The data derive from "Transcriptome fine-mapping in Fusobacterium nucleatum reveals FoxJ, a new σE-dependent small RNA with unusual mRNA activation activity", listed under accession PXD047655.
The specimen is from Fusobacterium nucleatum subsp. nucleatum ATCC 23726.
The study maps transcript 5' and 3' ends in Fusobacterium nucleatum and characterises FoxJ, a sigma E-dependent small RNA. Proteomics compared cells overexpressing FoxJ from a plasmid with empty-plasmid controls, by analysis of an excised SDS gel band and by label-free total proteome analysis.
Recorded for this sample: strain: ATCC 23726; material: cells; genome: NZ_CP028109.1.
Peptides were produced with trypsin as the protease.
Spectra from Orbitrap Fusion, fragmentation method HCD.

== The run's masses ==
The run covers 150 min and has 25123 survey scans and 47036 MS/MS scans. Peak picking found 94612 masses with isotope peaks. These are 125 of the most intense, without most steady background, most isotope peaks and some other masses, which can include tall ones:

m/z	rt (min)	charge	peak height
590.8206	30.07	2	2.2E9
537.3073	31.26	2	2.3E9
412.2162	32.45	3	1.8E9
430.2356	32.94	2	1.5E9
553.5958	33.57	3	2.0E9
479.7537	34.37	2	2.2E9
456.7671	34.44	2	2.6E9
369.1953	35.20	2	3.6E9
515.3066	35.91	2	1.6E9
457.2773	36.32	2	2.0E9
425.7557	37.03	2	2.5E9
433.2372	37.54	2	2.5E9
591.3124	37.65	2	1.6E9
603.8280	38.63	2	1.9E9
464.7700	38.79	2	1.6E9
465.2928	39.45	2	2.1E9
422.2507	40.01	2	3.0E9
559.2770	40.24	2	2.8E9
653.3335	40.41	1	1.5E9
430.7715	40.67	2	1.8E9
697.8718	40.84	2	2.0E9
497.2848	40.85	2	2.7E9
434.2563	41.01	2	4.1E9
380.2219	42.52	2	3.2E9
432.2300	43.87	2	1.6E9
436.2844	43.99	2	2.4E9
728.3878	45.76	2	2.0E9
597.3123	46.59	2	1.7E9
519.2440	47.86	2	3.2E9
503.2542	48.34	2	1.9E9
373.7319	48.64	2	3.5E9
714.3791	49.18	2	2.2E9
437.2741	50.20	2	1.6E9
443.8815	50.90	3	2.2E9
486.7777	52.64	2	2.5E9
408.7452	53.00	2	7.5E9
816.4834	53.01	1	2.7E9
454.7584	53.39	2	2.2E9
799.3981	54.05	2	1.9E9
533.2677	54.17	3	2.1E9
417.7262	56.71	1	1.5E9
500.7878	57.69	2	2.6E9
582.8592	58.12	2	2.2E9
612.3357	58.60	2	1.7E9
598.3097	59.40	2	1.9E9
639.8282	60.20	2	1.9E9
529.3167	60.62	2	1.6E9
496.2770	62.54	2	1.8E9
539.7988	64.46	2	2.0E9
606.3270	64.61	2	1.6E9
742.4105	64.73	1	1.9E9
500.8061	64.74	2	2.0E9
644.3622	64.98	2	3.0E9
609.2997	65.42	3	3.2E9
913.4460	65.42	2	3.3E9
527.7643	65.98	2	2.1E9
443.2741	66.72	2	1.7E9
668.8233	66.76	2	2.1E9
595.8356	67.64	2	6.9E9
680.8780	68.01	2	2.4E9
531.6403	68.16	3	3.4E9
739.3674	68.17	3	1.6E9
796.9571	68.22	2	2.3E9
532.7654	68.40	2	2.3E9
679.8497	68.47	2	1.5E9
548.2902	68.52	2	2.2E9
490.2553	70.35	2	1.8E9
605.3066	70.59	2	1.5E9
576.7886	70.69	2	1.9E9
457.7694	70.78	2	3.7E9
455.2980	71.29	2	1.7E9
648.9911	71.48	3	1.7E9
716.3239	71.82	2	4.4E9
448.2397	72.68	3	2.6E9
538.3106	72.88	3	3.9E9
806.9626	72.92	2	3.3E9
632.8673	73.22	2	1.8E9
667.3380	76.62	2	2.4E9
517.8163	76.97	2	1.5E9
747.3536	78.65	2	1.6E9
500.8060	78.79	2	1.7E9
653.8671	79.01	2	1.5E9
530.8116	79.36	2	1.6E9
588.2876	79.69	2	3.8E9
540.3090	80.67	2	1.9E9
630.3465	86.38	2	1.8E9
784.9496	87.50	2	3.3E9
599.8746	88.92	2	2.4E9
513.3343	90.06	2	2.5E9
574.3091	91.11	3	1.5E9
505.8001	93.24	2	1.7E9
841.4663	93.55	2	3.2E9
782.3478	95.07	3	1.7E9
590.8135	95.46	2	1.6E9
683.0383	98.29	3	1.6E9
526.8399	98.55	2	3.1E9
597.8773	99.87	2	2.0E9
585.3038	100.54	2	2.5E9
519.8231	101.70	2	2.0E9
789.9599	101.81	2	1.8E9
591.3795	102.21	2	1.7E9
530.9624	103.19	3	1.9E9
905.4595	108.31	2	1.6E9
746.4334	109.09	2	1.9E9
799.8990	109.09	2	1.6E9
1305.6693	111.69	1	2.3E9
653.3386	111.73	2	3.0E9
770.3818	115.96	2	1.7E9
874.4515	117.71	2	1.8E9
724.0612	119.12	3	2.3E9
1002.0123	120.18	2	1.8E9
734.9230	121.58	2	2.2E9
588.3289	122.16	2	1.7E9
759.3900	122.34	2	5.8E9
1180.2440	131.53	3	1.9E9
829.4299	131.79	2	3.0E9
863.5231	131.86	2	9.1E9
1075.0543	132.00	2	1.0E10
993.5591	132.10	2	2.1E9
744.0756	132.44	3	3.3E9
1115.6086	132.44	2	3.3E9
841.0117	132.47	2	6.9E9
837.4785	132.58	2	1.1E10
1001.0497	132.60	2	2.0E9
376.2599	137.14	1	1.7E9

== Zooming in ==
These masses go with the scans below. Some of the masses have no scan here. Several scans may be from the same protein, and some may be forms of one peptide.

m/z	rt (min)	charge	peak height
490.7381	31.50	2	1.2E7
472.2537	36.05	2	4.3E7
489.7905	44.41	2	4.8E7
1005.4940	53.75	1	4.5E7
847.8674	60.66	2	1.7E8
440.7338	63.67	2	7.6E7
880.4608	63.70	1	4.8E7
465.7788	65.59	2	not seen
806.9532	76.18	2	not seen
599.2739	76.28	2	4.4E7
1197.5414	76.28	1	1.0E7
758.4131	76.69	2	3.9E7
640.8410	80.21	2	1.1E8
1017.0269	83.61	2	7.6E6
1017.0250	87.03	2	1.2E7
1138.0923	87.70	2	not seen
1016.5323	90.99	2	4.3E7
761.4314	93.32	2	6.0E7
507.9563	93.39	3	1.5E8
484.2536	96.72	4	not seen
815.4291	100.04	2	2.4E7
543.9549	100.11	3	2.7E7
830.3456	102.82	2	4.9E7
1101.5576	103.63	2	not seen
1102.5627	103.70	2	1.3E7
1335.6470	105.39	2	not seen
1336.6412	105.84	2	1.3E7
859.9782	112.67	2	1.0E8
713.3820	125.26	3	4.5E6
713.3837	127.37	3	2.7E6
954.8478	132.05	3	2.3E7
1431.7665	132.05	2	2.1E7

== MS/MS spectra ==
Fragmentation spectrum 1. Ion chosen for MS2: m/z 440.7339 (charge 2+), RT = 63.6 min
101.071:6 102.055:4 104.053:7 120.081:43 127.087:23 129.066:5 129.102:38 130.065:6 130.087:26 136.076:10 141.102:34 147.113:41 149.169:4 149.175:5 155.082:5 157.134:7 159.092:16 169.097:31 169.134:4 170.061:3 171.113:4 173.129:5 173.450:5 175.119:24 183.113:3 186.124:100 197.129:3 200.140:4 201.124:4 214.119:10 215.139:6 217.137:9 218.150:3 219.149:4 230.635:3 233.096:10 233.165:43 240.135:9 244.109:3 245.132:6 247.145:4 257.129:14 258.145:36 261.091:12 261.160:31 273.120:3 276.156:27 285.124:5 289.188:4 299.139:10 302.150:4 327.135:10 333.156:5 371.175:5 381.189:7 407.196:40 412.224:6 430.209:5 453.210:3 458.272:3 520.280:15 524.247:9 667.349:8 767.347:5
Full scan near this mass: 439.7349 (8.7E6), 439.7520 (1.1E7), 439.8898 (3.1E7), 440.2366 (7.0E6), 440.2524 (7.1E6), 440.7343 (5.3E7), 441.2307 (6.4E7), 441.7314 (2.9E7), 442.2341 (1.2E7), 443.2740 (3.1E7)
Proposed peptide: NVFIMEK
Posterior probability: 99%
Source protein: Chaperone protein HtpG (htpG, Q8RGH4)
Assigned peaks:
a2	186.124
internal FI-CO	233.165
imm. F	120.081
y1	147.113
y3	407.196
y1-H2O	129.102
y2-H2O	258.145
internal FI	261.160
y2	276.156
y1-NH3	130.087
y4	520.280
internal ME	261.091
b2	214.119
internal ME-CO	233.096
internal IM-CO	217.137
y5	667.349
imm. M	104.053
internal IM	245.132
internal VF-CO	219.149
imm. E	102.055
internal VF	247.145

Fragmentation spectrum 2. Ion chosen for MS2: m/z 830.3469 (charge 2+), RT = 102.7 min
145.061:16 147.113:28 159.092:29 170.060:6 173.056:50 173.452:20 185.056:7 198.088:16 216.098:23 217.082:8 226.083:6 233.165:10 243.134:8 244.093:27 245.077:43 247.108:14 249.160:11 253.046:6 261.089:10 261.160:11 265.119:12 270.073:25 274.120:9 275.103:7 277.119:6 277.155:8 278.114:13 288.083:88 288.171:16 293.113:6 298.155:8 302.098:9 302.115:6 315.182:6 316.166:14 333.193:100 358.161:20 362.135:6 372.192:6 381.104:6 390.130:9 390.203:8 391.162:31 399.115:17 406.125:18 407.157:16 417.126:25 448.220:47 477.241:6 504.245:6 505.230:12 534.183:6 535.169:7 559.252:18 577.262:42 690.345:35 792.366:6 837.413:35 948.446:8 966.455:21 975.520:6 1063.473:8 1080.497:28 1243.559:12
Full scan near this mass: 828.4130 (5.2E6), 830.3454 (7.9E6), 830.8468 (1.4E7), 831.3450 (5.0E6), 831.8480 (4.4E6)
Proposed peptide: DGDEYNEFLEDWK
Posterior probability: 99%
Source protein: Chaperone protein HtpG (htpG, Q8RGH4)
Assigned peaks:
y2	333.193
b3	288.083
b2	173.056
y3	448.220
internal DE	245.077
y4	577.262
y5	690.345
y6	837.413
internal NEF	391.162
imm. W	159.092
y8	1080.497
y1	147.113
internal NE	244.093
b3-H2O	270.073
b4	417.126
internal NE-CO	216.098
y7	966.455
internal LED	358.161
y4-H2O	559.252
b4-H2O	399.115
internal EYN	407.157
a2	145.061
y2-NH3	316.166
internal YN	278.114
y9	1243.559
internal FLED	505.230
internal EY-CO	265.119
internal FL	261.160
internal FL-CO	233.165
internal DW-CO	274.120
internal GDE	302.098
internal DE-CO	217.082
y8-NH3	1063.473
internal EFL	390.203
internal LE	243.134
y7-H2O	948.446
internal EY-H2O	275.103
internal NE-H2O	226.083
internal EF	277.119
internal EY	293.113
y2-H2O	315.182
internal DW	302.115
internal NEFL	504.245
internal EFL-H2O	372.192

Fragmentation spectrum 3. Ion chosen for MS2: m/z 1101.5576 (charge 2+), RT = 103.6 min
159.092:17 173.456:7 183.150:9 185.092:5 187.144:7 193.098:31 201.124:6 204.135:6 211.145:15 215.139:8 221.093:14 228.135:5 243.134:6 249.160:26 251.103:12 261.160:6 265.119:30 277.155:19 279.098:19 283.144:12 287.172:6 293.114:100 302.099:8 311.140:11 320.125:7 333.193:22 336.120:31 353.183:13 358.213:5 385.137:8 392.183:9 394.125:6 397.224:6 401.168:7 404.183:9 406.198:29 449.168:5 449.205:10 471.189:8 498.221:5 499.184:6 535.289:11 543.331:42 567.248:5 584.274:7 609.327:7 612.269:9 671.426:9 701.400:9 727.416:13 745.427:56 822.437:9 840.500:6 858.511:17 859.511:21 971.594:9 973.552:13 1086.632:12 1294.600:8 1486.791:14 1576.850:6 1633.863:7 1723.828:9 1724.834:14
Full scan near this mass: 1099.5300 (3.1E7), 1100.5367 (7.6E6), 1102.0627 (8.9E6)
Proposed peptide: YEIYFGDEVINSTKPIWK
Posterior probability: 99%
Source protein: Chaperone protein HtpG (htpG, Q8RGH4)
Assigned peaks:
b2	293.114
y4	543.331
a2	265.119
b3	406.198
y2	333.193
y7	859.511
imm. W	159.092
y13	1486.791
y8	973.552
y9	1086.632
y5	671.426
internal GDE	302.099
y14	1633.863
internal FGD	320.125
internal GDEV	401.168
internal PIW	397.224
internal FGDE	449.168

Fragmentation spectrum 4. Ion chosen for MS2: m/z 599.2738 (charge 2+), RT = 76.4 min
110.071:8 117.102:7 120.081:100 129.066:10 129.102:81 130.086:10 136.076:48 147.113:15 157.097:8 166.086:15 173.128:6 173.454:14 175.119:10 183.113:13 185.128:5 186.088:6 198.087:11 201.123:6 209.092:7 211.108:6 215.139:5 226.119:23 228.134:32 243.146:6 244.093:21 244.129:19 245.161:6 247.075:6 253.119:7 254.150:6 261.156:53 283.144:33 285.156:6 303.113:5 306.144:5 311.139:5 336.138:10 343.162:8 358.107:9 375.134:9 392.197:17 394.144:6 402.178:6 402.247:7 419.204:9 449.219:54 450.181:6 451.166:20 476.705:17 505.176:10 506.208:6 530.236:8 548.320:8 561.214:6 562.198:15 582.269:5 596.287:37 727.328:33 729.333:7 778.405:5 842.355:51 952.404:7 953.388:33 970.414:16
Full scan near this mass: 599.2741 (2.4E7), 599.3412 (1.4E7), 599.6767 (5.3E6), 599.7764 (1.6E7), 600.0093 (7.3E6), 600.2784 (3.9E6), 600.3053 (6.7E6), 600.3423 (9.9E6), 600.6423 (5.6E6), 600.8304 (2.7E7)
Proposed peptide: AGVQDMFGMNK
Posterior probability: 99%
Source protein: Chaperone protein HtpG (htpG, Q8RGH4)
Assigned peaks:
imm. F	120.081
y1-H2O	129.102
y4	449.219
y2	261.156
y7	842.355
y5	596.287
y6	727.328
y8-NH3	953.388
b3	228.134
internal QD	244.093
internal DMFG	451.166
y2-NH3	244.129
y8-H2O²⁺	476.705
y3	392.197
y8	970.414
y1	147.113
b2	129.066
y1-NH3	130.086
internal MFG	336.138
internal QDM	375.134
internal VQD	343.162
internal GV	157.097
y8-H2O	952.404
y2-H2O	243.146
internal FGMN	450.181
internal GVQ	285.156
internal DM	247.075
internal DMF	394.144
internal GMN	303.113

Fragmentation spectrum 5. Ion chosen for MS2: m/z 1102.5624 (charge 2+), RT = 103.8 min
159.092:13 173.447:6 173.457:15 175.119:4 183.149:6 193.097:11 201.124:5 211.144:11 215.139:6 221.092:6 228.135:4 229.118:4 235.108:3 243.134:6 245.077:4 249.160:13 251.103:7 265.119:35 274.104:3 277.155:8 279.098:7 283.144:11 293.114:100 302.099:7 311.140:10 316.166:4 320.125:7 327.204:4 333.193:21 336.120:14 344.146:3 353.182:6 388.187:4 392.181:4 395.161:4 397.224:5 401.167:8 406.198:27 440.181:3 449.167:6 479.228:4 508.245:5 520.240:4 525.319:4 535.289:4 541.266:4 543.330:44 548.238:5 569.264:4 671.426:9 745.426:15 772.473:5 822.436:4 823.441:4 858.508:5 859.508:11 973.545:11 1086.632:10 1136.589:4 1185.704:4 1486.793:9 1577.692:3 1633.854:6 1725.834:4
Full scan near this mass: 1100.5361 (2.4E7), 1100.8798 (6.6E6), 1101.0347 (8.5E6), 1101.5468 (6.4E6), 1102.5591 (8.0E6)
Proposed peptide: YEIYFGDEVINSTKPIWK via the M+2 peak
Posterior probability: 99%
Source protein: Chaperone protein HtpG (htpG, Q8RGH4)
Assigned peaks:
b2	293.114
y4	543.330
a2	265.119
b3	406.198
y2	333.193
imm. W	159.092
internal IY-CO	249.160
y7	859.508
internal PI	211.144
y8	973.545
internal YF-CO	283.144
y9	1086.632
internal YF	311.140
y5	671.426
y13	1486.793
internal IY	277.155
internal GDEV	401.167
internal GDE	302.099
internal FGD	320.125
internal PI-CO	183.149
internal EI-CO	215.139
y14	1633.854
internal FGDE	449.167
internal EI	243.134
internal PIW	397.224
y6	772.473
internal EV-CO	201.124
y4-H2O	525.319
y10	1185.704
b3-H2O	388.187
internal IN	228.135
internal VIN	327.204
internal DE	245.077
internal EV	229.118
a4	541.266
b4	569.264
y2-NH3	316.166
internal DEV	344.146

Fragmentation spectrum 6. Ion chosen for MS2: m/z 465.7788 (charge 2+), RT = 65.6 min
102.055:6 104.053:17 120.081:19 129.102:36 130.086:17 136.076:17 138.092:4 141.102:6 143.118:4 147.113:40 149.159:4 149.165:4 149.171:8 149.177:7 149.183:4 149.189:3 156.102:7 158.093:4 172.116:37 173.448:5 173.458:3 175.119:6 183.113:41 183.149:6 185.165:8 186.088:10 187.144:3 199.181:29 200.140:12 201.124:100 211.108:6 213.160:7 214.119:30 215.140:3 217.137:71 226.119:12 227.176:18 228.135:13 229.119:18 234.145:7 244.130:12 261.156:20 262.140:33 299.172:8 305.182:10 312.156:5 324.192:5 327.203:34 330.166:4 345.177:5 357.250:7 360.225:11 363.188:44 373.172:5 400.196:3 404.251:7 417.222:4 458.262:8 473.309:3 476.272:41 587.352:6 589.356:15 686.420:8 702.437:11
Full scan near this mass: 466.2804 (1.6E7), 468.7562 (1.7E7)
Proposed peptide: EVLILTDK
Posterior probability: 99%
Source protein: Chaperone protein HtpG (htpG, Q8RGH4)
Assigned peaks:
a2	201.124
y3	363.188
y4	476.272
y1	147.113
y1-H2O	129.102
y2	262.140
b2	229.119
y1-NH3	130.086
y5	589.356
y2-H2O	244.130
y6	702.437
y4-H2O	458.262
a1	102.055
b2-H2O	211.108
y3-H2O	345.177
b3-H2O	324.192
internal LTD-H2O	312.156
internal LTD	330.166

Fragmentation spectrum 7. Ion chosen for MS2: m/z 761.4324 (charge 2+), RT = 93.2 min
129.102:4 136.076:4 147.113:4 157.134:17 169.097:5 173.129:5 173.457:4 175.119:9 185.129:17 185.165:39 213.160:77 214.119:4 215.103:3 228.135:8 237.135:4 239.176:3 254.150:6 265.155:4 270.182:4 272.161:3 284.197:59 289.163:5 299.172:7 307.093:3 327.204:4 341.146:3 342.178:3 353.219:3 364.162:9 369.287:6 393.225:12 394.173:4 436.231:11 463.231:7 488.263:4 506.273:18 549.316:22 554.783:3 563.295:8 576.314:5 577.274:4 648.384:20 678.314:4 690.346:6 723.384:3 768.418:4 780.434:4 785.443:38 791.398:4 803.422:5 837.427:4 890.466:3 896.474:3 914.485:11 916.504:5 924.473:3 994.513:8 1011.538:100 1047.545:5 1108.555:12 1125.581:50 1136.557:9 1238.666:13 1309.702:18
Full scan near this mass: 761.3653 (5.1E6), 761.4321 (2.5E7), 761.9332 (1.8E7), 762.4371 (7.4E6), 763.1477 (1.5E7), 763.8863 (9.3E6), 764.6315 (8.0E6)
Proposed peptide: VLAINPEHVLFNR
Posterior probability: 99%
Source protein: Chaperone protein HtpG (htpG, Q8RGH4)
Assigned peaks:
y8	1011.538
b2	213.160
b3	284.197
y9	1125.581
a2	185.165
y6	785.443
y4	549.316
y5	648.384
y8²⁺	506.273
y11	1309.702
internal LA-CO	157.134
internal LA	185.129
y10	1238.666
y6²⁺	393.225
y9-NH3	1108.555
y7	914.485
y3	436.231
y1	175.119
internal PEH	364.162
internal IN	228.135
y9²⁺	563.295
y8-NH3	994.513
internal AIN	299.172
internal PEHV	463.231
internal PEHVL	576.314
y2	289.163
y6-NH3	768.418
internal HV	237.135
y7-H2O	896.474
internal PEHVLF	723.384
y9-NH3²⁺	554.783
internal NPE	341.146

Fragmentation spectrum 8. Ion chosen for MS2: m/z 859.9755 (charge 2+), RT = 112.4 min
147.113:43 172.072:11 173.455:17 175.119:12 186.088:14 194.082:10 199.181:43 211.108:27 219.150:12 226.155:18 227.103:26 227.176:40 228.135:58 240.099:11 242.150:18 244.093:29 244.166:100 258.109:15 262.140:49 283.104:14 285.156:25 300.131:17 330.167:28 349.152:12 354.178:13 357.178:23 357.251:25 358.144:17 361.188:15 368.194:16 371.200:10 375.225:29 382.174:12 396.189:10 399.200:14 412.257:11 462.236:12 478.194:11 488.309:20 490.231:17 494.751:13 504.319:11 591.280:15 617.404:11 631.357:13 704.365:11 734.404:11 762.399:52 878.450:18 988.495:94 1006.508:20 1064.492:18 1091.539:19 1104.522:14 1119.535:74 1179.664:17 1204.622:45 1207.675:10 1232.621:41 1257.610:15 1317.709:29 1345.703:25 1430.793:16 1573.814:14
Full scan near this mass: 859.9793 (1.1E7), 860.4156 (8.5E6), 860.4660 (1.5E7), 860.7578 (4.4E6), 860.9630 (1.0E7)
Proposed peptide: VQGNIEYNALLFIPK
Posterior probability: 99%
Source protein: Chaperone protein HtpG (htpG, Q8RGH4)
Assigned peaks:
y2	244.166
b2	228.135
y1	147.113
b2-NH3	211.108
b3	285.156
y3	357.251
internal NIE	357.178
y2-H2O	226.155
internal QGN	300.131
b4	399.200
internal YNA	349.152
internal YNAL	462.236
b4-NH3	382.174
internal NALL	412.257
y4	504.319
internal EYNA	478.194
y5	617.404
y10	1207.675

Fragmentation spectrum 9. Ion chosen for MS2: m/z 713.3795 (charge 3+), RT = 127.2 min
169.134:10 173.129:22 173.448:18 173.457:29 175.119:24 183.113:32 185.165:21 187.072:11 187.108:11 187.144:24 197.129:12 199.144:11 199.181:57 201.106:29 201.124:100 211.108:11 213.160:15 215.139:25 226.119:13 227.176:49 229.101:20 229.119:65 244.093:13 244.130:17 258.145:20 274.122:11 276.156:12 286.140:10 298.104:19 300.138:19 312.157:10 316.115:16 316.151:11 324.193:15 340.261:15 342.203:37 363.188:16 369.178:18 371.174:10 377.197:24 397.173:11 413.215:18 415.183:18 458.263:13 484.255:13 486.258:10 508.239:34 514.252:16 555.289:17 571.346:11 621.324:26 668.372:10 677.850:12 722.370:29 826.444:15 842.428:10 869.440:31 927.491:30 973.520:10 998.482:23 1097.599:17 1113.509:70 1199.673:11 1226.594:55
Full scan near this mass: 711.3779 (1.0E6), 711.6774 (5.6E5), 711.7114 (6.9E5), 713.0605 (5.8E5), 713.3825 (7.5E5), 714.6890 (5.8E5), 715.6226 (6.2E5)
Proposed peptide: EVLILTDKIDEFTLMAMR
Posterior probability: 99%
Source protein: Chaperone protein HtpG (htpG, Q8RGH4)
Assigned peaks:
a2	201.124
y9	1113.509
b2	229.119
internal LI-CO	199.181
y10	1226.594
internal LI	227.176
b3	342.203
y4	508.239
y7	869.440
y6	722.370
y5	621.324
internal LT	215.139
y3	377.197
internal LT-CO	187.144
y1	175.119
y8	998.482
internal VL-CO	185.165
internal DK	244.130
b3-H2O	324.193
internal VL	213.160
internal LIL	340.261
internal LTDK	458.263
internal LT-H2O	197.129
y11²⁺	677.850
b2-H2O	211.108
y14²⁺	842.428
internal KIDE	486.258

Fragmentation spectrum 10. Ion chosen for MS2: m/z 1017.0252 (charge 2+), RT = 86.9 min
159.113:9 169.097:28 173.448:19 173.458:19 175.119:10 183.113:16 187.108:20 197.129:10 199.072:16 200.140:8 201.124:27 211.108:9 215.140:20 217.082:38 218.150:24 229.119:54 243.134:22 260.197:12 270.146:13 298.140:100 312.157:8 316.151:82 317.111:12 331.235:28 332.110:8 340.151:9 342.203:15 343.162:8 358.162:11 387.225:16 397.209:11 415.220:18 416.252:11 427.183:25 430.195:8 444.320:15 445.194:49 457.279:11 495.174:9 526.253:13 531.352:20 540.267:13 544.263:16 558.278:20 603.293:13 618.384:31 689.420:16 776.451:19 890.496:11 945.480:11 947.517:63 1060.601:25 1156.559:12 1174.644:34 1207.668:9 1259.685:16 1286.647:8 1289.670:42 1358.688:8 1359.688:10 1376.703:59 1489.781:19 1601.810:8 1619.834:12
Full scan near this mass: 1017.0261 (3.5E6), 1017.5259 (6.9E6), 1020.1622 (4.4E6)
Proposed peptide: VSEVELSN(deam)NIGNSASSLLAK
Posterior probability: 95%
Source protein: Chaperone protein HtpG (htpG, Q8RGH4)
Assigned peaks:
b3-H2O	298.140
b3	316.151
y10	947.517
y14	1376.703
internal EV	229.119
internal SEVE	445.194
y13	1289.670
internal SE	217.082
y12	1174.644
y6	618.384
y3	331.235
b2-H2O	169.097
y2-NH3	201.124
y11	1060.601
y2	218.150
internal EL	243.134
internal EL-CO	215.140
b2	187.108
y5	531.352
y8	776.451
y15	1489.781
b4	415.220
a4	387.225
internal SE-H2O	199.072
b5	544.263
y7	689.420
internal VEL	342.203
y4	444.320
b5-H2O	526.253
internal SN(deam)N	317.111
b4-H2O	397.209
internal EVE	358.162
y9	890.496
y14-NH3	1359.688
a2	159.113
internal EV-H2O	211.108
internal EVE-H2O	340.151
y16-NH3	1601.810
y2-H2O	200.140
internal LSN(deam)N	430.195
internal N(deam)NI	343.162
y14-H2O	1358.688

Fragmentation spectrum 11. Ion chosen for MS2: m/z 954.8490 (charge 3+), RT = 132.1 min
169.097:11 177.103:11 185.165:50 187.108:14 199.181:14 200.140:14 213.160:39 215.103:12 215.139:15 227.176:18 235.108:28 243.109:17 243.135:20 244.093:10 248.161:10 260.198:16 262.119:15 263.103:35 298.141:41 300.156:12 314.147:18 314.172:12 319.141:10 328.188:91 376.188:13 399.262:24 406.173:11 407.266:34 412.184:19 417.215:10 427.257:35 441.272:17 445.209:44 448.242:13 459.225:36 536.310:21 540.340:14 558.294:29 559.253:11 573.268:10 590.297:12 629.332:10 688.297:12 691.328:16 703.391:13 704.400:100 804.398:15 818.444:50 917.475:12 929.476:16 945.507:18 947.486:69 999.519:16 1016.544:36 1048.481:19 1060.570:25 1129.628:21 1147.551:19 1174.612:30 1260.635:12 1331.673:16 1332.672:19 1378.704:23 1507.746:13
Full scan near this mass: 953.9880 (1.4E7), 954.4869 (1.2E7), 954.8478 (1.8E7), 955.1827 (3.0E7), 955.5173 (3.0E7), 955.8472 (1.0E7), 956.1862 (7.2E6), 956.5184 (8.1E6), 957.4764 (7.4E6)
Proposed peptide: LVDVLYNQALLLEGFNIENPAEFIK
Posterior probability: 99%
Source protein: Chaperone protein HtpG (htpG, Q8RGH4)
Assigned peaks:
y6	704.400
b3	328.188
y8	947.486
y7	818.444
a2	185.165
internal PAEF	445.209
internal PAE	298.141
b2	213.160
b9	1016.544
b4	427.257
y3	407.266
y10	1174.612
internal PAEFI	558.294
y9	1060.570
a4	399.262
y12	1378.704
b10	1129.628
y4	536.310
internal LE	243.135
internal ENPA	412.184
internal LL	227.176
internal NQA	314.147
b8	945.507
internal NQ	243.109
y2	260.198
y8-H2O	929.476
b9-NH3	999.519
internal FN	262.119
internal LE-CO	215.139
internal LL-CO	199.181
internal VD-CO	187.108
b5	540.340
y13	1507.746
internal LEG	300.156
internal VDV	314.172
internal VD	215.103
internal PA	169.097
internal YNQ	406.173
internal EN	244.093
internal GFN	319.141
Probably mixed in: DFITVALVDEINEAETK (2+, m/z 953.99): y2 248.161, b2 263.103, b3 376.188, y4 448.242, y6 691.328, y9 1048.481, y10 1147.551, y11 1260.635, y12 1331.673

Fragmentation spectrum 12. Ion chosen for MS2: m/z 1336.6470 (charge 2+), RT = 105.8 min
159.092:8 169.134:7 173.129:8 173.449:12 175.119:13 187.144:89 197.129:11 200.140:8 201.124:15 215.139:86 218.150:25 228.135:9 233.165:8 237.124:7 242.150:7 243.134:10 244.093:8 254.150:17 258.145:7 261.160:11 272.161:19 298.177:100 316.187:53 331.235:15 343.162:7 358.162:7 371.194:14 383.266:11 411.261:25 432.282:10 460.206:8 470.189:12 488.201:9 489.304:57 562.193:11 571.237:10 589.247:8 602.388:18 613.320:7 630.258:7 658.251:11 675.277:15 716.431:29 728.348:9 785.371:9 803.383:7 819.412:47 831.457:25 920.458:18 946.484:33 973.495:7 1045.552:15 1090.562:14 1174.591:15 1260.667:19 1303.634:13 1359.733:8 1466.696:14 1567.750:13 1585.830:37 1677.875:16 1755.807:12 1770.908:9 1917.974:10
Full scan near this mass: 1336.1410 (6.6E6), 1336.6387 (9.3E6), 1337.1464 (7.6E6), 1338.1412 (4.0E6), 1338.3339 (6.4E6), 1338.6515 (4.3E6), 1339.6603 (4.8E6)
Proposed peptide: TLTISDN(deam)GIGMTYEEVDDNIGTIAK via the M+1 peak
Posterior probability: 85%
Alternative assignments: TLTISDNGIGMTYEEVDDNIGTIAK via the M+2 peak, 5%
The extra dalton could be deamidation or an isotope peak.
Source protein: Chaperone protein HtpG (htpG, Q8RGH4)
Assigned peaks (top candidate):
b3-H2O	298.177
a2	187.144
b2	215.139
y5	489.304
b3	316.187
y9	946.484
y7	716.431
y8	831.457
b4-H2O	411.261
y2	218.150
internal IGT	272.161
y6	602.388
internal IGT-H2O	254.150
y3	331.235
y10	1045.552
y11	1174.591
y2-NH3	201.124
y13	1466.696
y14	1567.750
y12	1303.634
y16	1755.807
b2-H2O	197.129
y4	432.282
internal NI	228.135
b7-H2O	728.348
b8-H2O	785.371
y2-H2O	200.140
internal DNI	343.162
internal EEV	358.162
b6-H2O	613.320
b8	803.383

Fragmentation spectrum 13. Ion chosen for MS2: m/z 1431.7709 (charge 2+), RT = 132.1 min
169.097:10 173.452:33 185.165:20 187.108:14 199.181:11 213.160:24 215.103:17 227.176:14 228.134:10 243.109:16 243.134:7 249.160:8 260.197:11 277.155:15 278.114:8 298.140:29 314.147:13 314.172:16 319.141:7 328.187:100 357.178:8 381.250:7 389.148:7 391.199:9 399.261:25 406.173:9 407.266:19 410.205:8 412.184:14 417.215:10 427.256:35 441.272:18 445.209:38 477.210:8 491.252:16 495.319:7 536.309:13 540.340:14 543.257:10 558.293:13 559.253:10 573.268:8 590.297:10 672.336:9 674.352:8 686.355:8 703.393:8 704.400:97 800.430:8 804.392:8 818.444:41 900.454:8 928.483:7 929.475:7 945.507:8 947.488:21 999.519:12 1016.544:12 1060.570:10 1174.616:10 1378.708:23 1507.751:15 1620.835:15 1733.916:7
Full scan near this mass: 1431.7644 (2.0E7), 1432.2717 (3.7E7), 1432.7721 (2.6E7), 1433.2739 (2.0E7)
Same neutral mass as scan 11, in a different charge state and at about the same time. Recurring here: scan 11's y4, y6, y7, y8, y9, y10, y12 and y13.
Proposed peptide: LVDVLYNQALLLEGFNIENPAEFIK
Posterior probability: 99%
Source protein: Chaperone protein HtpG (htpG, Q8RGH4)
Assigned peaks:
b3	328.187
y6	704.400
y7	818.444
internal PAEF	445.209
b4	427.256
internal PAE	298.140
a4	399.261
b2	213.160
y12	1378.708
y8	947.488
a2	185.165
y3	407.266
internal VD	215.103
internal VDV	314.172
internal NQ	243.109
internal DVLY	491.252
y13	1507.751
y14	1620.835
internal LY	277.155
internal VD-CO	187.108
b5	540.340
internal LL	227.176
internal ENPA	412.184
y4	536.309
internal NQA	314.147
internal PAEFI	558.293
b9	1016.544
b9-NH3	999.519
internal LL-CO	199.181
y2	260.197
y9	1060.570
y10	1174.616
internal NI	228.134
internal PA	169.097
internal LYN	391.199
internal YNQ	406.173
internal YN	278.114
internal NIE	357.178
internal LY-CO	249.160
internal YNQA	477.210
b8	945.507
internal LE	243.134
internal GFN	319.141
y15	1733.916
b8-NH3	928.483
y8-H2O	929.475

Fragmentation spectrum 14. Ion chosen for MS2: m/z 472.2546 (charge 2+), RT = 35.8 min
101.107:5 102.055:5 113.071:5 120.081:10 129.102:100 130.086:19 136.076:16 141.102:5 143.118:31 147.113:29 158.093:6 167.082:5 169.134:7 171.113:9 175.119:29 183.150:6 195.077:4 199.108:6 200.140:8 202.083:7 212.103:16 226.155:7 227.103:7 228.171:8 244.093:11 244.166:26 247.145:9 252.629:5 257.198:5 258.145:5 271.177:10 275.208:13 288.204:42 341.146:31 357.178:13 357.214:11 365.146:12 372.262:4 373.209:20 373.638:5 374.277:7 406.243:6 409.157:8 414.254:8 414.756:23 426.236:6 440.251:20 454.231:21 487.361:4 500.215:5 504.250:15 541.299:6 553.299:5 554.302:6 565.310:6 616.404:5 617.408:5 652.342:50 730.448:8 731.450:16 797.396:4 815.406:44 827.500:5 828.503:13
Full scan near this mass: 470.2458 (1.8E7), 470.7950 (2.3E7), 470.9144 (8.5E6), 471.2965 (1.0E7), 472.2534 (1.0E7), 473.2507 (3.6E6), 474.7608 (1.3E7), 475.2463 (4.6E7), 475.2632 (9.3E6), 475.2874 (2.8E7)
Proposed peptide: KYSNYIR
Posterior probability: 99%
Source protein: Chaperone protein HtpG (htpG, Q8RGH4)
Assigned peaks:
y5	652.342
y6	815.406
y2	288.204
y1	175.119
imm. Y	136.076
internal YSN	365.146
y2-NH3	271.177
y1-NH3	158.093
y4	565.310
a1	101.107
y6-H2O	797.396
Probably mixed in: IPNEIVKK (2+, m/z 470.80): y1 147.113, y2 275.208, y3 374.277, b4 454.231, y4 487.361, y5 616.404, y6 730.448, y7 827.500

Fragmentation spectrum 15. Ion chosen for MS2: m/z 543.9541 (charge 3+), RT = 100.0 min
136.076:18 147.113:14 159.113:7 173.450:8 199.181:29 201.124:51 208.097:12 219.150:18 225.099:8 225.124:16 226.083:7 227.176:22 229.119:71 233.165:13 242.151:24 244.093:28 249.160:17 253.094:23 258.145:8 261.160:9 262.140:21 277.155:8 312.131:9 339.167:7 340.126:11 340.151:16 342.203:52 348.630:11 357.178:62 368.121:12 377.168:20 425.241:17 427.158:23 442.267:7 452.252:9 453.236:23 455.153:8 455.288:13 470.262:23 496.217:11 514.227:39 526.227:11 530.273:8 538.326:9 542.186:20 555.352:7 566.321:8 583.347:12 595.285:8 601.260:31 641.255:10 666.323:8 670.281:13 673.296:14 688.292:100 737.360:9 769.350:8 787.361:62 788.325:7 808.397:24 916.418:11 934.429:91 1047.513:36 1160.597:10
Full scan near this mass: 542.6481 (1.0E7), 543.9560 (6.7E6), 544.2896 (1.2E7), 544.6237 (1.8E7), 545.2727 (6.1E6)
Proposed peptide: LQDLLIFVSSHDDK
Posterior probability: 98%
Source protein: Chaperone protein HtpG (htpG, Q8RGH4)
Assigned peaks:
y6	688.292
y8	934.429
internal DL	229.119
b3	357.178
y7	787.361
internal DLL	342.203
internal DL-CO	201.124
y4	514.227
y9	1047.513
y5	601.260
internal LL-CO	199.181
internal QD	244.093
b2	242.151
b4	470.262
internal HD	253.094
b4-NH3	453.236
internal SSHD	427.158
internal LL	227.176
y2	262.140
y3	377.168
b2-NH3	225.124
b3-NH3	340.151
y1	147.113
y6-H2O	670.281
internal DLLI	455.288
internal IF-CO	233.165
internal HDD	368.121
b5	583.347
internal SHD	340.126
y8-H2O	916.418
y4-H2O	496.217
y10	1160.597
internal IF	261.160
internal SSH	312.131
b4-H2O	452.252
y7-H2O	769.350
internal SHDD	455.153
internal SH	225.099
b5-NH3	566.321
a5	555.352
a4	442.267
b3-H2O	339.167

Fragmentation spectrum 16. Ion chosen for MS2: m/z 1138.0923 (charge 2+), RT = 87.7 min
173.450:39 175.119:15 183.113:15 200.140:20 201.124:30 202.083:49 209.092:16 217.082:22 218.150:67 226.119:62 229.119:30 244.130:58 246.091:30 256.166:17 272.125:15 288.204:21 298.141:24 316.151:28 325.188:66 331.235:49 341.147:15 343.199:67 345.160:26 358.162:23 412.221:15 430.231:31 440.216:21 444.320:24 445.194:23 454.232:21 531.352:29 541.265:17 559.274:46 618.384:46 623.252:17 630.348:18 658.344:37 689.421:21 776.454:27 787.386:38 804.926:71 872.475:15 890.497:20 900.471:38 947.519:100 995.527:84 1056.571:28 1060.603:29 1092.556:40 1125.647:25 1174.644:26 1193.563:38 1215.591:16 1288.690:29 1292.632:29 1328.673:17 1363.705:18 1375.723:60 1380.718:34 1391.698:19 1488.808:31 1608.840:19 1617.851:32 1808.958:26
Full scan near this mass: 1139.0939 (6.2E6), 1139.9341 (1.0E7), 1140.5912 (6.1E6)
Compared with scan 10, this peptide measures about 242.13 Da heavier. Shared peaks include scan 10's y5, y6, y7, y8, y9, y10, y11 and y12.
Proposed peptide: DKVSEVELSNNIGNSASSLLAK
Posterior probability: 99%
Source protein: Chaperone protein HtpG (htpG, Q8RGH4)
Assigned peaks:
y10	947.519
y2	218.150
b3	343.199
b3-H2O	325.188
b2-H2O	226.119
y14	1375.723
b2	244.130
internal SN	202.083
y3	331.235
y6	618.384
b5	559.274
b8	900.471
b7	787.386
b6	658.344
y16	1617.851
b4	430.231
y15	1488.808
y2-NH3	201.124
internal EV	229.119
y11	1060.603
y13	1288.690
y5	531.352
internal VSE	316.151
y8	776.454
y12	1174.644
y4	444.320
internal VSE-H2O	298.141
internal SEVE	445.194
internal EVE	358.162
internal SE	217.082
y7	689.421
y9	890.497
y2-H2O	200.140
a6	630.348
b12	1328.673
b5-H2O	541.265
b11	1215.591
a8	872.475
b4-H2O	412.221

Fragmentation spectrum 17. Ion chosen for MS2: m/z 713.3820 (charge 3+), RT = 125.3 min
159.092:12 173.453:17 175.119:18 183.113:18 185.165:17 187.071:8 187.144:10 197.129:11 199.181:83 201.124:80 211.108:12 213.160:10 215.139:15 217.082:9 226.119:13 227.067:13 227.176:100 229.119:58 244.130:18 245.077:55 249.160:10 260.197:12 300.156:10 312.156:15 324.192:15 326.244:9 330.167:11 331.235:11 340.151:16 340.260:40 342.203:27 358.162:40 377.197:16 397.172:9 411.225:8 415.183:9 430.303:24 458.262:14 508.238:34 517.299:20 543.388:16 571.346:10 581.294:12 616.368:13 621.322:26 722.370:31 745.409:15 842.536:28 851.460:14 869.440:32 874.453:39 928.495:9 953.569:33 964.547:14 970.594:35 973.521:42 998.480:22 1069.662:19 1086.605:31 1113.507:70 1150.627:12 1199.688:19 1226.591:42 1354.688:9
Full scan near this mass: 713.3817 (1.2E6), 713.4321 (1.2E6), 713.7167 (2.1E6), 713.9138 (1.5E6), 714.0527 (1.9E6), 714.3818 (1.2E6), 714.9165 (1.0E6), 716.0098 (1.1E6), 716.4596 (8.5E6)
Same precursor as scan 9, but 2 min earlier. Shared peaks include that scan's y3, y4, y5, y6, y7, y8, y9 and y10.
Proposed peptide: EVLILTDKIDEFTLMAMR
Posterior probability: 99%
Source protein: Chaperone protein HtpG (htpG, Q8RGH4)
Assigned peaks:
a2	201.124
y9	1113.507
b2	229.119
y10	1226.591
internal IDE	358.162
y4	508.238
y7	869.440
y6	722.370
b3	342.203
y5	621.322
y8	998.480
y1	175.119
y3	377.197
internal IDE-H2O	340.151
b3-H2O	324.192
internal LTD-H2O	312.156
internal LTDK	458.262
b2-H2O	211.108
internal LTD	330.167
internal VLI	326.244
y11	1354.688
Probably mixed in: ILLLVEEVGELAK (2+, m/z 713.43): b2 227.176, y3 331.235, b3 340.260, y5 517.299, y6 616.368, y7 745.409, y8 874.453, y9 973.521, y10 1086.605, y11 1199.688

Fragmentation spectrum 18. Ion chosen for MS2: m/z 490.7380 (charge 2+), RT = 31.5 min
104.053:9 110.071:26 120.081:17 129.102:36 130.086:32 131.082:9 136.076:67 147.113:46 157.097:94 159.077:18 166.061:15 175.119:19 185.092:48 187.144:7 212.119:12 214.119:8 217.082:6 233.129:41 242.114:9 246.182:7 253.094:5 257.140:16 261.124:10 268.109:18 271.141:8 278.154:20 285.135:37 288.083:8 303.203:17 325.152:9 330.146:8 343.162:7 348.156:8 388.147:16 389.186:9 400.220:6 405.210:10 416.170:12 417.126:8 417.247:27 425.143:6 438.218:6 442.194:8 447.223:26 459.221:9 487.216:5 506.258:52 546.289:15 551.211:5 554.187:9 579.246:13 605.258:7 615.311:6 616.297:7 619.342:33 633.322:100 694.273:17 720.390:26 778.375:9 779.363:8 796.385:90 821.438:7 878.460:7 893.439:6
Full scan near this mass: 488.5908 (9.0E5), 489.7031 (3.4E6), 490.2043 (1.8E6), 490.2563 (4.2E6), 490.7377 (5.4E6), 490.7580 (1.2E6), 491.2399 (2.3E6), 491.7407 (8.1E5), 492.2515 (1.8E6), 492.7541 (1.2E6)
Proposed peptide: SPYSENGVK
Posterior probability: 99%
Source protein: Chaperone protein HtpG (htpG, Q8RGH4)
Assigned peaks:
y6	633.322
a2	157.097
y7	796.385
imm. Y	136.076
b2	185.092
y1	147.113
internal PY-CO	233.129
y1-H2O	129.102
y1-NH3	130.086
y4	417.247
y8²⁺	447.223
y3	303.203
internal SENG	388.147
y5	546.289
internal PY	261.124
y7-H2O	778.375
b3	348.156
b3-H2O	330.146
y7-NH3	779.363
internal NGV	271.141
y2	246.182
y6-NH3	616.297
y4-NH3	400.220
y8	893.439
internal SE	217.082
y6-H2O	615.311
y8-H2O²⁺	438.218
Probably mixed in: TGTTITTER (2+, m/z 490.26): b2 159.077, y1 175.119, y3 405.210, y4 506.258, y5 619.342, y6 720.390, y7 821.438, y8 878.460

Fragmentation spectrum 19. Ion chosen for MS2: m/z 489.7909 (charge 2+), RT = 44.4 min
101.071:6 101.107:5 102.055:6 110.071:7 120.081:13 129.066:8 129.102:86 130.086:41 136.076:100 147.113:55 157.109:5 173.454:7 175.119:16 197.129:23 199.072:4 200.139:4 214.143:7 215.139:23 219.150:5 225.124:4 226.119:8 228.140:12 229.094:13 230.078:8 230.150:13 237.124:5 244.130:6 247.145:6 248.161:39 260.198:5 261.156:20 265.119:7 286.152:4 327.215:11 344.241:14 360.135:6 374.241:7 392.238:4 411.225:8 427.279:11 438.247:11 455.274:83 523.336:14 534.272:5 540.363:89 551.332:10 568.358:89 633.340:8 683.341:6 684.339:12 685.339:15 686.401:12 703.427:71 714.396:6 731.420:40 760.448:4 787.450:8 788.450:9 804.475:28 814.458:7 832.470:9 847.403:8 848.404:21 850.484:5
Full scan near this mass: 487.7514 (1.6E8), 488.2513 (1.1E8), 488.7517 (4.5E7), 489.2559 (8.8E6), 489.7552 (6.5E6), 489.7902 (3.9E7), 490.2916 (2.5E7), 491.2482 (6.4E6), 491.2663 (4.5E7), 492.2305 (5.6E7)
Proposed peptide: RGLQLYTK
Posterior probability: 99%
Source protein: Chaperone protein HtpG (htpG, Q8RGH4)
Assigned peaks:
imm. Y	136.076
b5	568.358
a5	540.363
y1-H2O	129.102
b4	455.274
a6	703.427
y1	147.113
y1-NH3	130.086
b6	731.420
y2	248.161
a7	804.475
y2-H2O	230.150
b4²⁺	228.140
a4	427.279
b3	327.215
b4-NH3	438.247
b5-NH3	551.332
b7	832.470
y3	411.225
internal YT	265.119
b7-H2O	814.458
imm. Q	101.071
b6-NH3	714.396
imm. K	101.107
internal YT-CO	237.124

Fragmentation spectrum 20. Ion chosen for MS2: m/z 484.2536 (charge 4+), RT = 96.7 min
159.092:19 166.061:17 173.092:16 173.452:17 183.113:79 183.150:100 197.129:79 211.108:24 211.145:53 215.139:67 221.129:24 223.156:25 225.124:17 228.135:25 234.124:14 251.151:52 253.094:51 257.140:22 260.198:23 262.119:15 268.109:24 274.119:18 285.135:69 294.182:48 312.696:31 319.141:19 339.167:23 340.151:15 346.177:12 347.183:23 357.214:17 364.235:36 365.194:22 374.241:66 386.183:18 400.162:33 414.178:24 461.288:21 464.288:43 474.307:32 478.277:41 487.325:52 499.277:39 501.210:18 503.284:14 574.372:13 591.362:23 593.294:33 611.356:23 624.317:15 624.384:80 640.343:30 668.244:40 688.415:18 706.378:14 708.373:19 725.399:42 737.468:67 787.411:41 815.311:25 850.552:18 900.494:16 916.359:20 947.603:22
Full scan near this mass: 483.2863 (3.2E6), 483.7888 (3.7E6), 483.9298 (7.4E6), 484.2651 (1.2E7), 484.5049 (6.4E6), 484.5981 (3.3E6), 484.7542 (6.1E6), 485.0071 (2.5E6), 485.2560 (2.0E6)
Proposed peptide: ATFHDWNDPLLHINLK
Posterior probability: 99%
Source protein: Chaperone protein HtpG (htpG, Q8RGH4)
Assigned peaks:
y5	624.384
y6	737.468
y3	374.241
y4	487.325
internal LHIN	478.277
internal LLH	364.235
internal FHD	400.162
y8²⁺	474.307
y5²⁺	312.696
y2	260.198
y8	947.603
internal HIN	365.194
internal PLLH	461.288
imm. W	159.092
internal TFHD	501.210
y7	850.552
internal TFH	386.183
internal PLLHIN	688.415
y3-NH3	357.214
b2	173.092
internal PLLHI	574.372

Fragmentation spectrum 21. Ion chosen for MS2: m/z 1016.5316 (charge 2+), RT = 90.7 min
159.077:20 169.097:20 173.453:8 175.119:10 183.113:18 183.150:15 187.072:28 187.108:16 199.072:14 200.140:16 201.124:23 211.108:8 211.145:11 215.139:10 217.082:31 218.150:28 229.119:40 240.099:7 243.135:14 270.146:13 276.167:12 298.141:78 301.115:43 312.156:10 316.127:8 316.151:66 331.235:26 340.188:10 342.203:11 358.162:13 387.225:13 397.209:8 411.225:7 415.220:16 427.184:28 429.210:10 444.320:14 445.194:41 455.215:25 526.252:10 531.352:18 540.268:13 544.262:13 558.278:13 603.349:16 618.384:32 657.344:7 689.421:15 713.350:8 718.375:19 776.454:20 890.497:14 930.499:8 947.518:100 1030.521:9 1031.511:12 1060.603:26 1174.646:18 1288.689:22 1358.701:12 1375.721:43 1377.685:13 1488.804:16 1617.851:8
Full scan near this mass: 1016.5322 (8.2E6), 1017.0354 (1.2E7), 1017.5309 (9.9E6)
Relative to scan 10, this peptide measures about 0.99 Da lighter. Recurring here: that scan's y5, y6, y7, y8, y9, y10, y11 and y12. Moved by the same mass: scan 10's y13 to 1288.689, y14 to 1375.721, y15 to 1488.804.
Proposed peptide: VSEVELSNNIGNSASSLLAK
Posterior probability: 99%
Source protein: Chaperone protein HtpG (htpG, Q8RGH4)
Assigned peaks:
y10	947.518
b3-H2O	298.141
b3	316.151
y14	1375.721
internal SEVE	445.194
internal EV	229.119
y6	618.384
internal SE	217.082
y2	218.150
y3	331.235
y11	1060.603
y2-NH3	201.124
y13	1288.689
b2-H2O	169.097
y8	776.454
internal SA	159.077
y12	1174.646
y5	531.352
y15	1488.804
b4	415.220
b2	187.108
y2-H2O	200.140
y7	689.421
y4	444.320
y9	890.497
internal SE-H2O	199.072
internal EL	243.135
internal EVE	358.162
b5	544.262
a4	387.225
y14-NH3	1358.701
internal VEL	342.203
internal EL-CO	215.139
b5-H2O	526.252
internal LSNN	429.210
b4-H2O	397.209
y16	1617.851
y10-NH3	930.499
internal SNN	316.127
internal EV-H2O	211.108
b6	657.344

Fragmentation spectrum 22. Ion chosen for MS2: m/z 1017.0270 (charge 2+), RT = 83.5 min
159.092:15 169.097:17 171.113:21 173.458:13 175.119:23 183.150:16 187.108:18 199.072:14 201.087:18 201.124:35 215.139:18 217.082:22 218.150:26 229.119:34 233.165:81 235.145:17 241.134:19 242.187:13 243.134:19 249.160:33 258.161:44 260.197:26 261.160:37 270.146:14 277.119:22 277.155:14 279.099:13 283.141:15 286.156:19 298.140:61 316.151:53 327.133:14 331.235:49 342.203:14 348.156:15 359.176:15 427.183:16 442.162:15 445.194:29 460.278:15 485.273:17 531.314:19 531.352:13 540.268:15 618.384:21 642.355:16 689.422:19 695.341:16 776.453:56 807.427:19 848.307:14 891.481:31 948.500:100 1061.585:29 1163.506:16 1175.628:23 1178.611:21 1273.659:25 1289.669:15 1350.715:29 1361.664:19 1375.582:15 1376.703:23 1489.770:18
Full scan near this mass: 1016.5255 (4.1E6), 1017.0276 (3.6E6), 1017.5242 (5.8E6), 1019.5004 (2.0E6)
The same precursor as scan 10, but 3 min earlier. A modification may sit on another residue here, which would move the fragments between the two sites. Recurring here: that scan's y2, y3, y5, y6, y7, y8, y13 and y14.
Proposed peptide: VSEVELSNNIGN(deam)SASSLLAK
Posterior probability: 98%
Source protein: Chaperone protein HtpG (htpG, Q8RGH4)
Assigned peaks:
y10	948.500
b3-H2O	298.140
y8	776.453
b3	316.151
y3	331.235
y2-NH3	201.124
y9	891.481
y11	1061.585
internal SEVE	445.194
y2	218.150
y14	1376.703
y12	1175.628
y6	618.384
y7	689.422
b2	187.108
b2-H2O	169.097
y13	1289.669
internal VEL	342.203
y5	531.352

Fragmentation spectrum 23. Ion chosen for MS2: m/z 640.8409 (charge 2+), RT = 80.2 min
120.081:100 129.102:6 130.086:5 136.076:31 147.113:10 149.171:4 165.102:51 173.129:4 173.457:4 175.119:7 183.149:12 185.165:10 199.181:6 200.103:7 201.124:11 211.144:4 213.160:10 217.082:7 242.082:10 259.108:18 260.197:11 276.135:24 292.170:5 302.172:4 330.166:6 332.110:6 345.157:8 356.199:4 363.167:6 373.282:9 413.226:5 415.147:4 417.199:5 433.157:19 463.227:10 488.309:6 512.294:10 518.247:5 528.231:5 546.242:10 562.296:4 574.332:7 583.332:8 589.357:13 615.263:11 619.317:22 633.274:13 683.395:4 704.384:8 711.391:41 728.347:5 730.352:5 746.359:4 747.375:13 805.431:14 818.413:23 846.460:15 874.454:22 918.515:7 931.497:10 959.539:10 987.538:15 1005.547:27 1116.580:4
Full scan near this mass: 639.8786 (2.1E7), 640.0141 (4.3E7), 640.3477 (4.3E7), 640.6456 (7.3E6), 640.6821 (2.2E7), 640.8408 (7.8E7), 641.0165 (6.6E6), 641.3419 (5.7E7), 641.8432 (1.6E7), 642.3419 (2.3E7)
Proposed peptide: FQSLTDTDILK
Posterior probability: 99%
Source protein: Chaperone protein HtpG (htpG, Q8RGH4)
Assigned peaks:
imm. F	120.081
y9	1005.547
b2	276.135
internal TDTD	433.157
b2-NH3	259.108
y9-H2O	987.538
y7	805.431
y5	589.357
y2	260.197
y1	147.113
y3	373.282
b3-H2O	345.157
y6	704.384
y8	918.515
b3	363.167
y1-H2O	129.102
y4	488.309
internal LTD	330.166
internal DTD	332.110
y1-NH3	130.086
internal SLTD	417.199
internal SLT	302.172
y10-NH3	1116.580
Probably mixed in: RANAVAQYLIAQGVSSNR (3+, m/z 640.01): y1 175.119, b4 413.226, y4 463.227, b5 512.294, y5 562.296, b6 583.332, y6 619.317, b7 711.391, y7 747.375, y8 818.413, b8 874.454, y9 931.497

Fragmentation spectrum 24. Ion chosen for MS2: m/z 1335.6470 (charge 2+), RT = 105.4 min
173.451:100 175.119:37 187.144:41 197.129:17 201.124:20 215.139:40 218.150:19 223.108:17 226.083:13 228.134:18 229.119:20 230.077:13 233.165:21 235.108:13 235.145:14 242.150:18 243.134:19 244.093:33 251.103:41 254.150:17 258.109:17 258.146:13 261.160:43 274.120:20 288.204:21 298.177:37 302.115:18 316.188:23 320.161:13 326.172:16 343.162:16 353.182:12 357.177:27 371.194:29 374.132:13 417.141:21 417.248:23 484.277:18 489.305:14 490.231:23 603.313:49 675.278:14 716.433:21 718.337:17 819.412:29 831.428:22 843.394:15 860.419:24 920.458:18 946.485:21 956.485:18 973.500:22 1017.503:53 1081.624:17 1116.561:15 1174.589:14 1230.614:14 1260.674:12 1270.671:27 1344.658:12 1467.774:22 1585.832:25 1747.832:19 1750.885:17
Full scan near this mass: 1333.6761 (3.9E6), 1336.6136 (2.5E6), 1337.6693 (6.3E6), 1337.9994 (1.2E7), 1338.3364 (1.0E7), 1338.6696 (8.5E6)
Proposed peptide: TLTISDNGIGMTYEEVDDNIGTIAK
Posterior probability: 90%
Source protein: Chaperone protein HtpG (htpG, Q8RGH4)
Assigned peaks:
a2	187.144
b2	215.139
b3-H2O	298.177
b3	316.188
y9	946.485
y7	716.433
y2-NH3	201.124
y2	218.150
b2-H2O	197.129
y11	1174.589
y5	489.305

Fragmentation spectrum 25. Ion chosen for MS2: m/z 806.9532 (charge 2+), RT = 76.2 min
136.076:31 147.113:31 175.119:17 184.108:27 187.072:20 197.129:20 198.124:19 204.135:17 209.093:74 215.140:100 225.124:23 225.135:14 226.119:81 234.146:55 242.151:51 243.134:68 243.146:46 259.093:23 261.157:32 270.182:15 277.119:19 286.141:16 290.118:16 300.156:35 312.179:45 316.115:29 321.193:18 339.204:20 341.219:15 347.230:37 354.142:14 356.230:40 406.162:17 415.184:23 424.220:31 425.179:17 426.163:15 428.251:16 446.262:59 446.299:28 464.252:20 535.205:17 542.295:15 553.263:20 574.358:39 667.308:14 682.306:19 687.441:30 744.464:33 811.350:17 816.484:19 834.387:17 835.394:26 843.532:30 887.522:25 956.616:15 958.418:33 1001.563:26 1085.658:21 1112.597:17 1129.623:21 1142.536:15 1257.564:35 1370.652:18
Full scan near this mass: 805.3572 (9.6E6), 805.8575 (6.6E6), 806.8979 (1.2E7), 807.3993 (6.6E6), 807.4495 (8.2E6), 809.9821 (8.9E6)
Proposed peptide: EILQQNAELQVISK
Posterior probability: 99%
Source protein: Chaperone protein HtpG (htpG, Q8RGH4)
Assigned peaks:
a2	215.140
b2	243.134
y2	234.146
y5	574.358
y3	347.230
y1	147.113
y6	687.441
y4	446.299
y9	1001.563
y8	887.522
b2-H2O	225.124
y10	1129.623
y7	816.484
y10-NH3	1112.597
internal QVIS	428.251
internal LQV	341.219
Probably mixed in: NKIDAIFEEEYNK (2+, m/z 806.89): b2 243.146, y2 261.157, b3 356.230, y3 424.220, b5 542.295, y4 553.263, y5 682.306, y6 811.350, y7 958.418, y9 1142.536, y10 1257.564, y11 1370.652

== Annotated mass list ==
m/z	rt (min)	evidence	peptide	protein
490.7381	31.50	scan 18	SPYSENGVK	htpG
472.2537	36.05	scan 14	KYSNYIR	htpG
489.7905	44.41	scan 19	RGLQLYTK	htpG
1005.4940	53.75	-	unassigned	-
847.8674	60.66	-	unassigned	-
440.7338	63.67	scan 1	NVFIMEK	htpG
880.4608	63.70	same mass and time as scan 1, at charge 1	NVFIMEK	htpG
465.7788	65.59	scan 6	EVLILTDK	htpG
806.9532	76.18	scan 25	EILQQNAELQVISK	htpG
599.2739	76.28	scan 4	AGVQDMFGMNK	htpG
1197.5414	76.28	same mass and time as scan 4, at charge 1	AGVQDMFGMNK	htpG
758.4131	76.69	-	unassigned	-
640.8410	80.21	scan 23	FQSLTDTDILK	htpG
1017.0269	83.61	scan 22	VSEVELSNNIGN(deam)SASSLLAK	htpG
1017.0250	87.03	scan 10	VSEVELSN(deam)NIGNSASSLLAK	htpG
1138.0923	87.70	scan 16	DKVSEVELSNNIGNSASSLLAK	htpG
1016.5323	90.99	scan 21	VSEVELSNNIGNSASSLLAK	htpG
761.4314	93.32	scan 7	VLAINPEHVLFNR	htpG
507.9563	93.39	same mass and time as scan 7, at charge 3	VLAINPEHVLFNR	htpG
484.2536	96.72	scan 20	ATFHDWNDPLLHINLK	htpG
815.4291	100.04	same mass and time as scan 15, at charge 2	LQDLLIFVSSHDDK	htpG
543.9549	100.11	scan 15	LQDLLIFVSSHDDK	htpG
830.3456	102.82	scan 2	DGDEYNEFLEDWK	htpG
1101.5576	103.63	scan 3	YEIYFGDEVINSTKPIWK	htpG
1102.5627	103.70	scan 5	YEIYFGDEVINSTKPIWK via the M+2 peak	htpG
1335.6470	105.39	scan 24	TLTISDNGIGMTYEEVDDNIGTIAK	htpG
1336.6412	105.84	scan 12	TLTISDN(deam)GIGMTYEEVDDNIGTIAK via the M+1 peak	htpG
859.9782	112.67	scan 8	VQGNIEYNALLFIPK	htpG
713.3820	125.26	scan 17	EVLILTDKIDEFTLMAMR	htpG
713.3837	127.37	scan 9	EVLILTDKIDEFTLMAMR	htpG
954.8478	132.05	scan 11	LVDVLYNQALLLEGFNIENPAEFIK	htpG
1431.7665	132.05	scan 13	LVDVLYNQALLLEGFNIENPAEFIK	htpG

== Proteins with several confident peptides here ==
- Scans 1, 2, 3, 4, 5, 6, 7, 8, 9, 10, 11, 12, 13, 14, 15, 16, 17, 18, 19, 20, 21, 22, 23, 24 and 25: 19 peptides of Chaperone protein HtpG (htpG, Q8RGH4). These scans cover residues 47-57, 74-98, 142-150, 179-191, 198-222, 239-269, 282-296, 324-337, 371-381, 384-397, 440-457, 504-525, 551-563 and 576-600 of its 607 residues.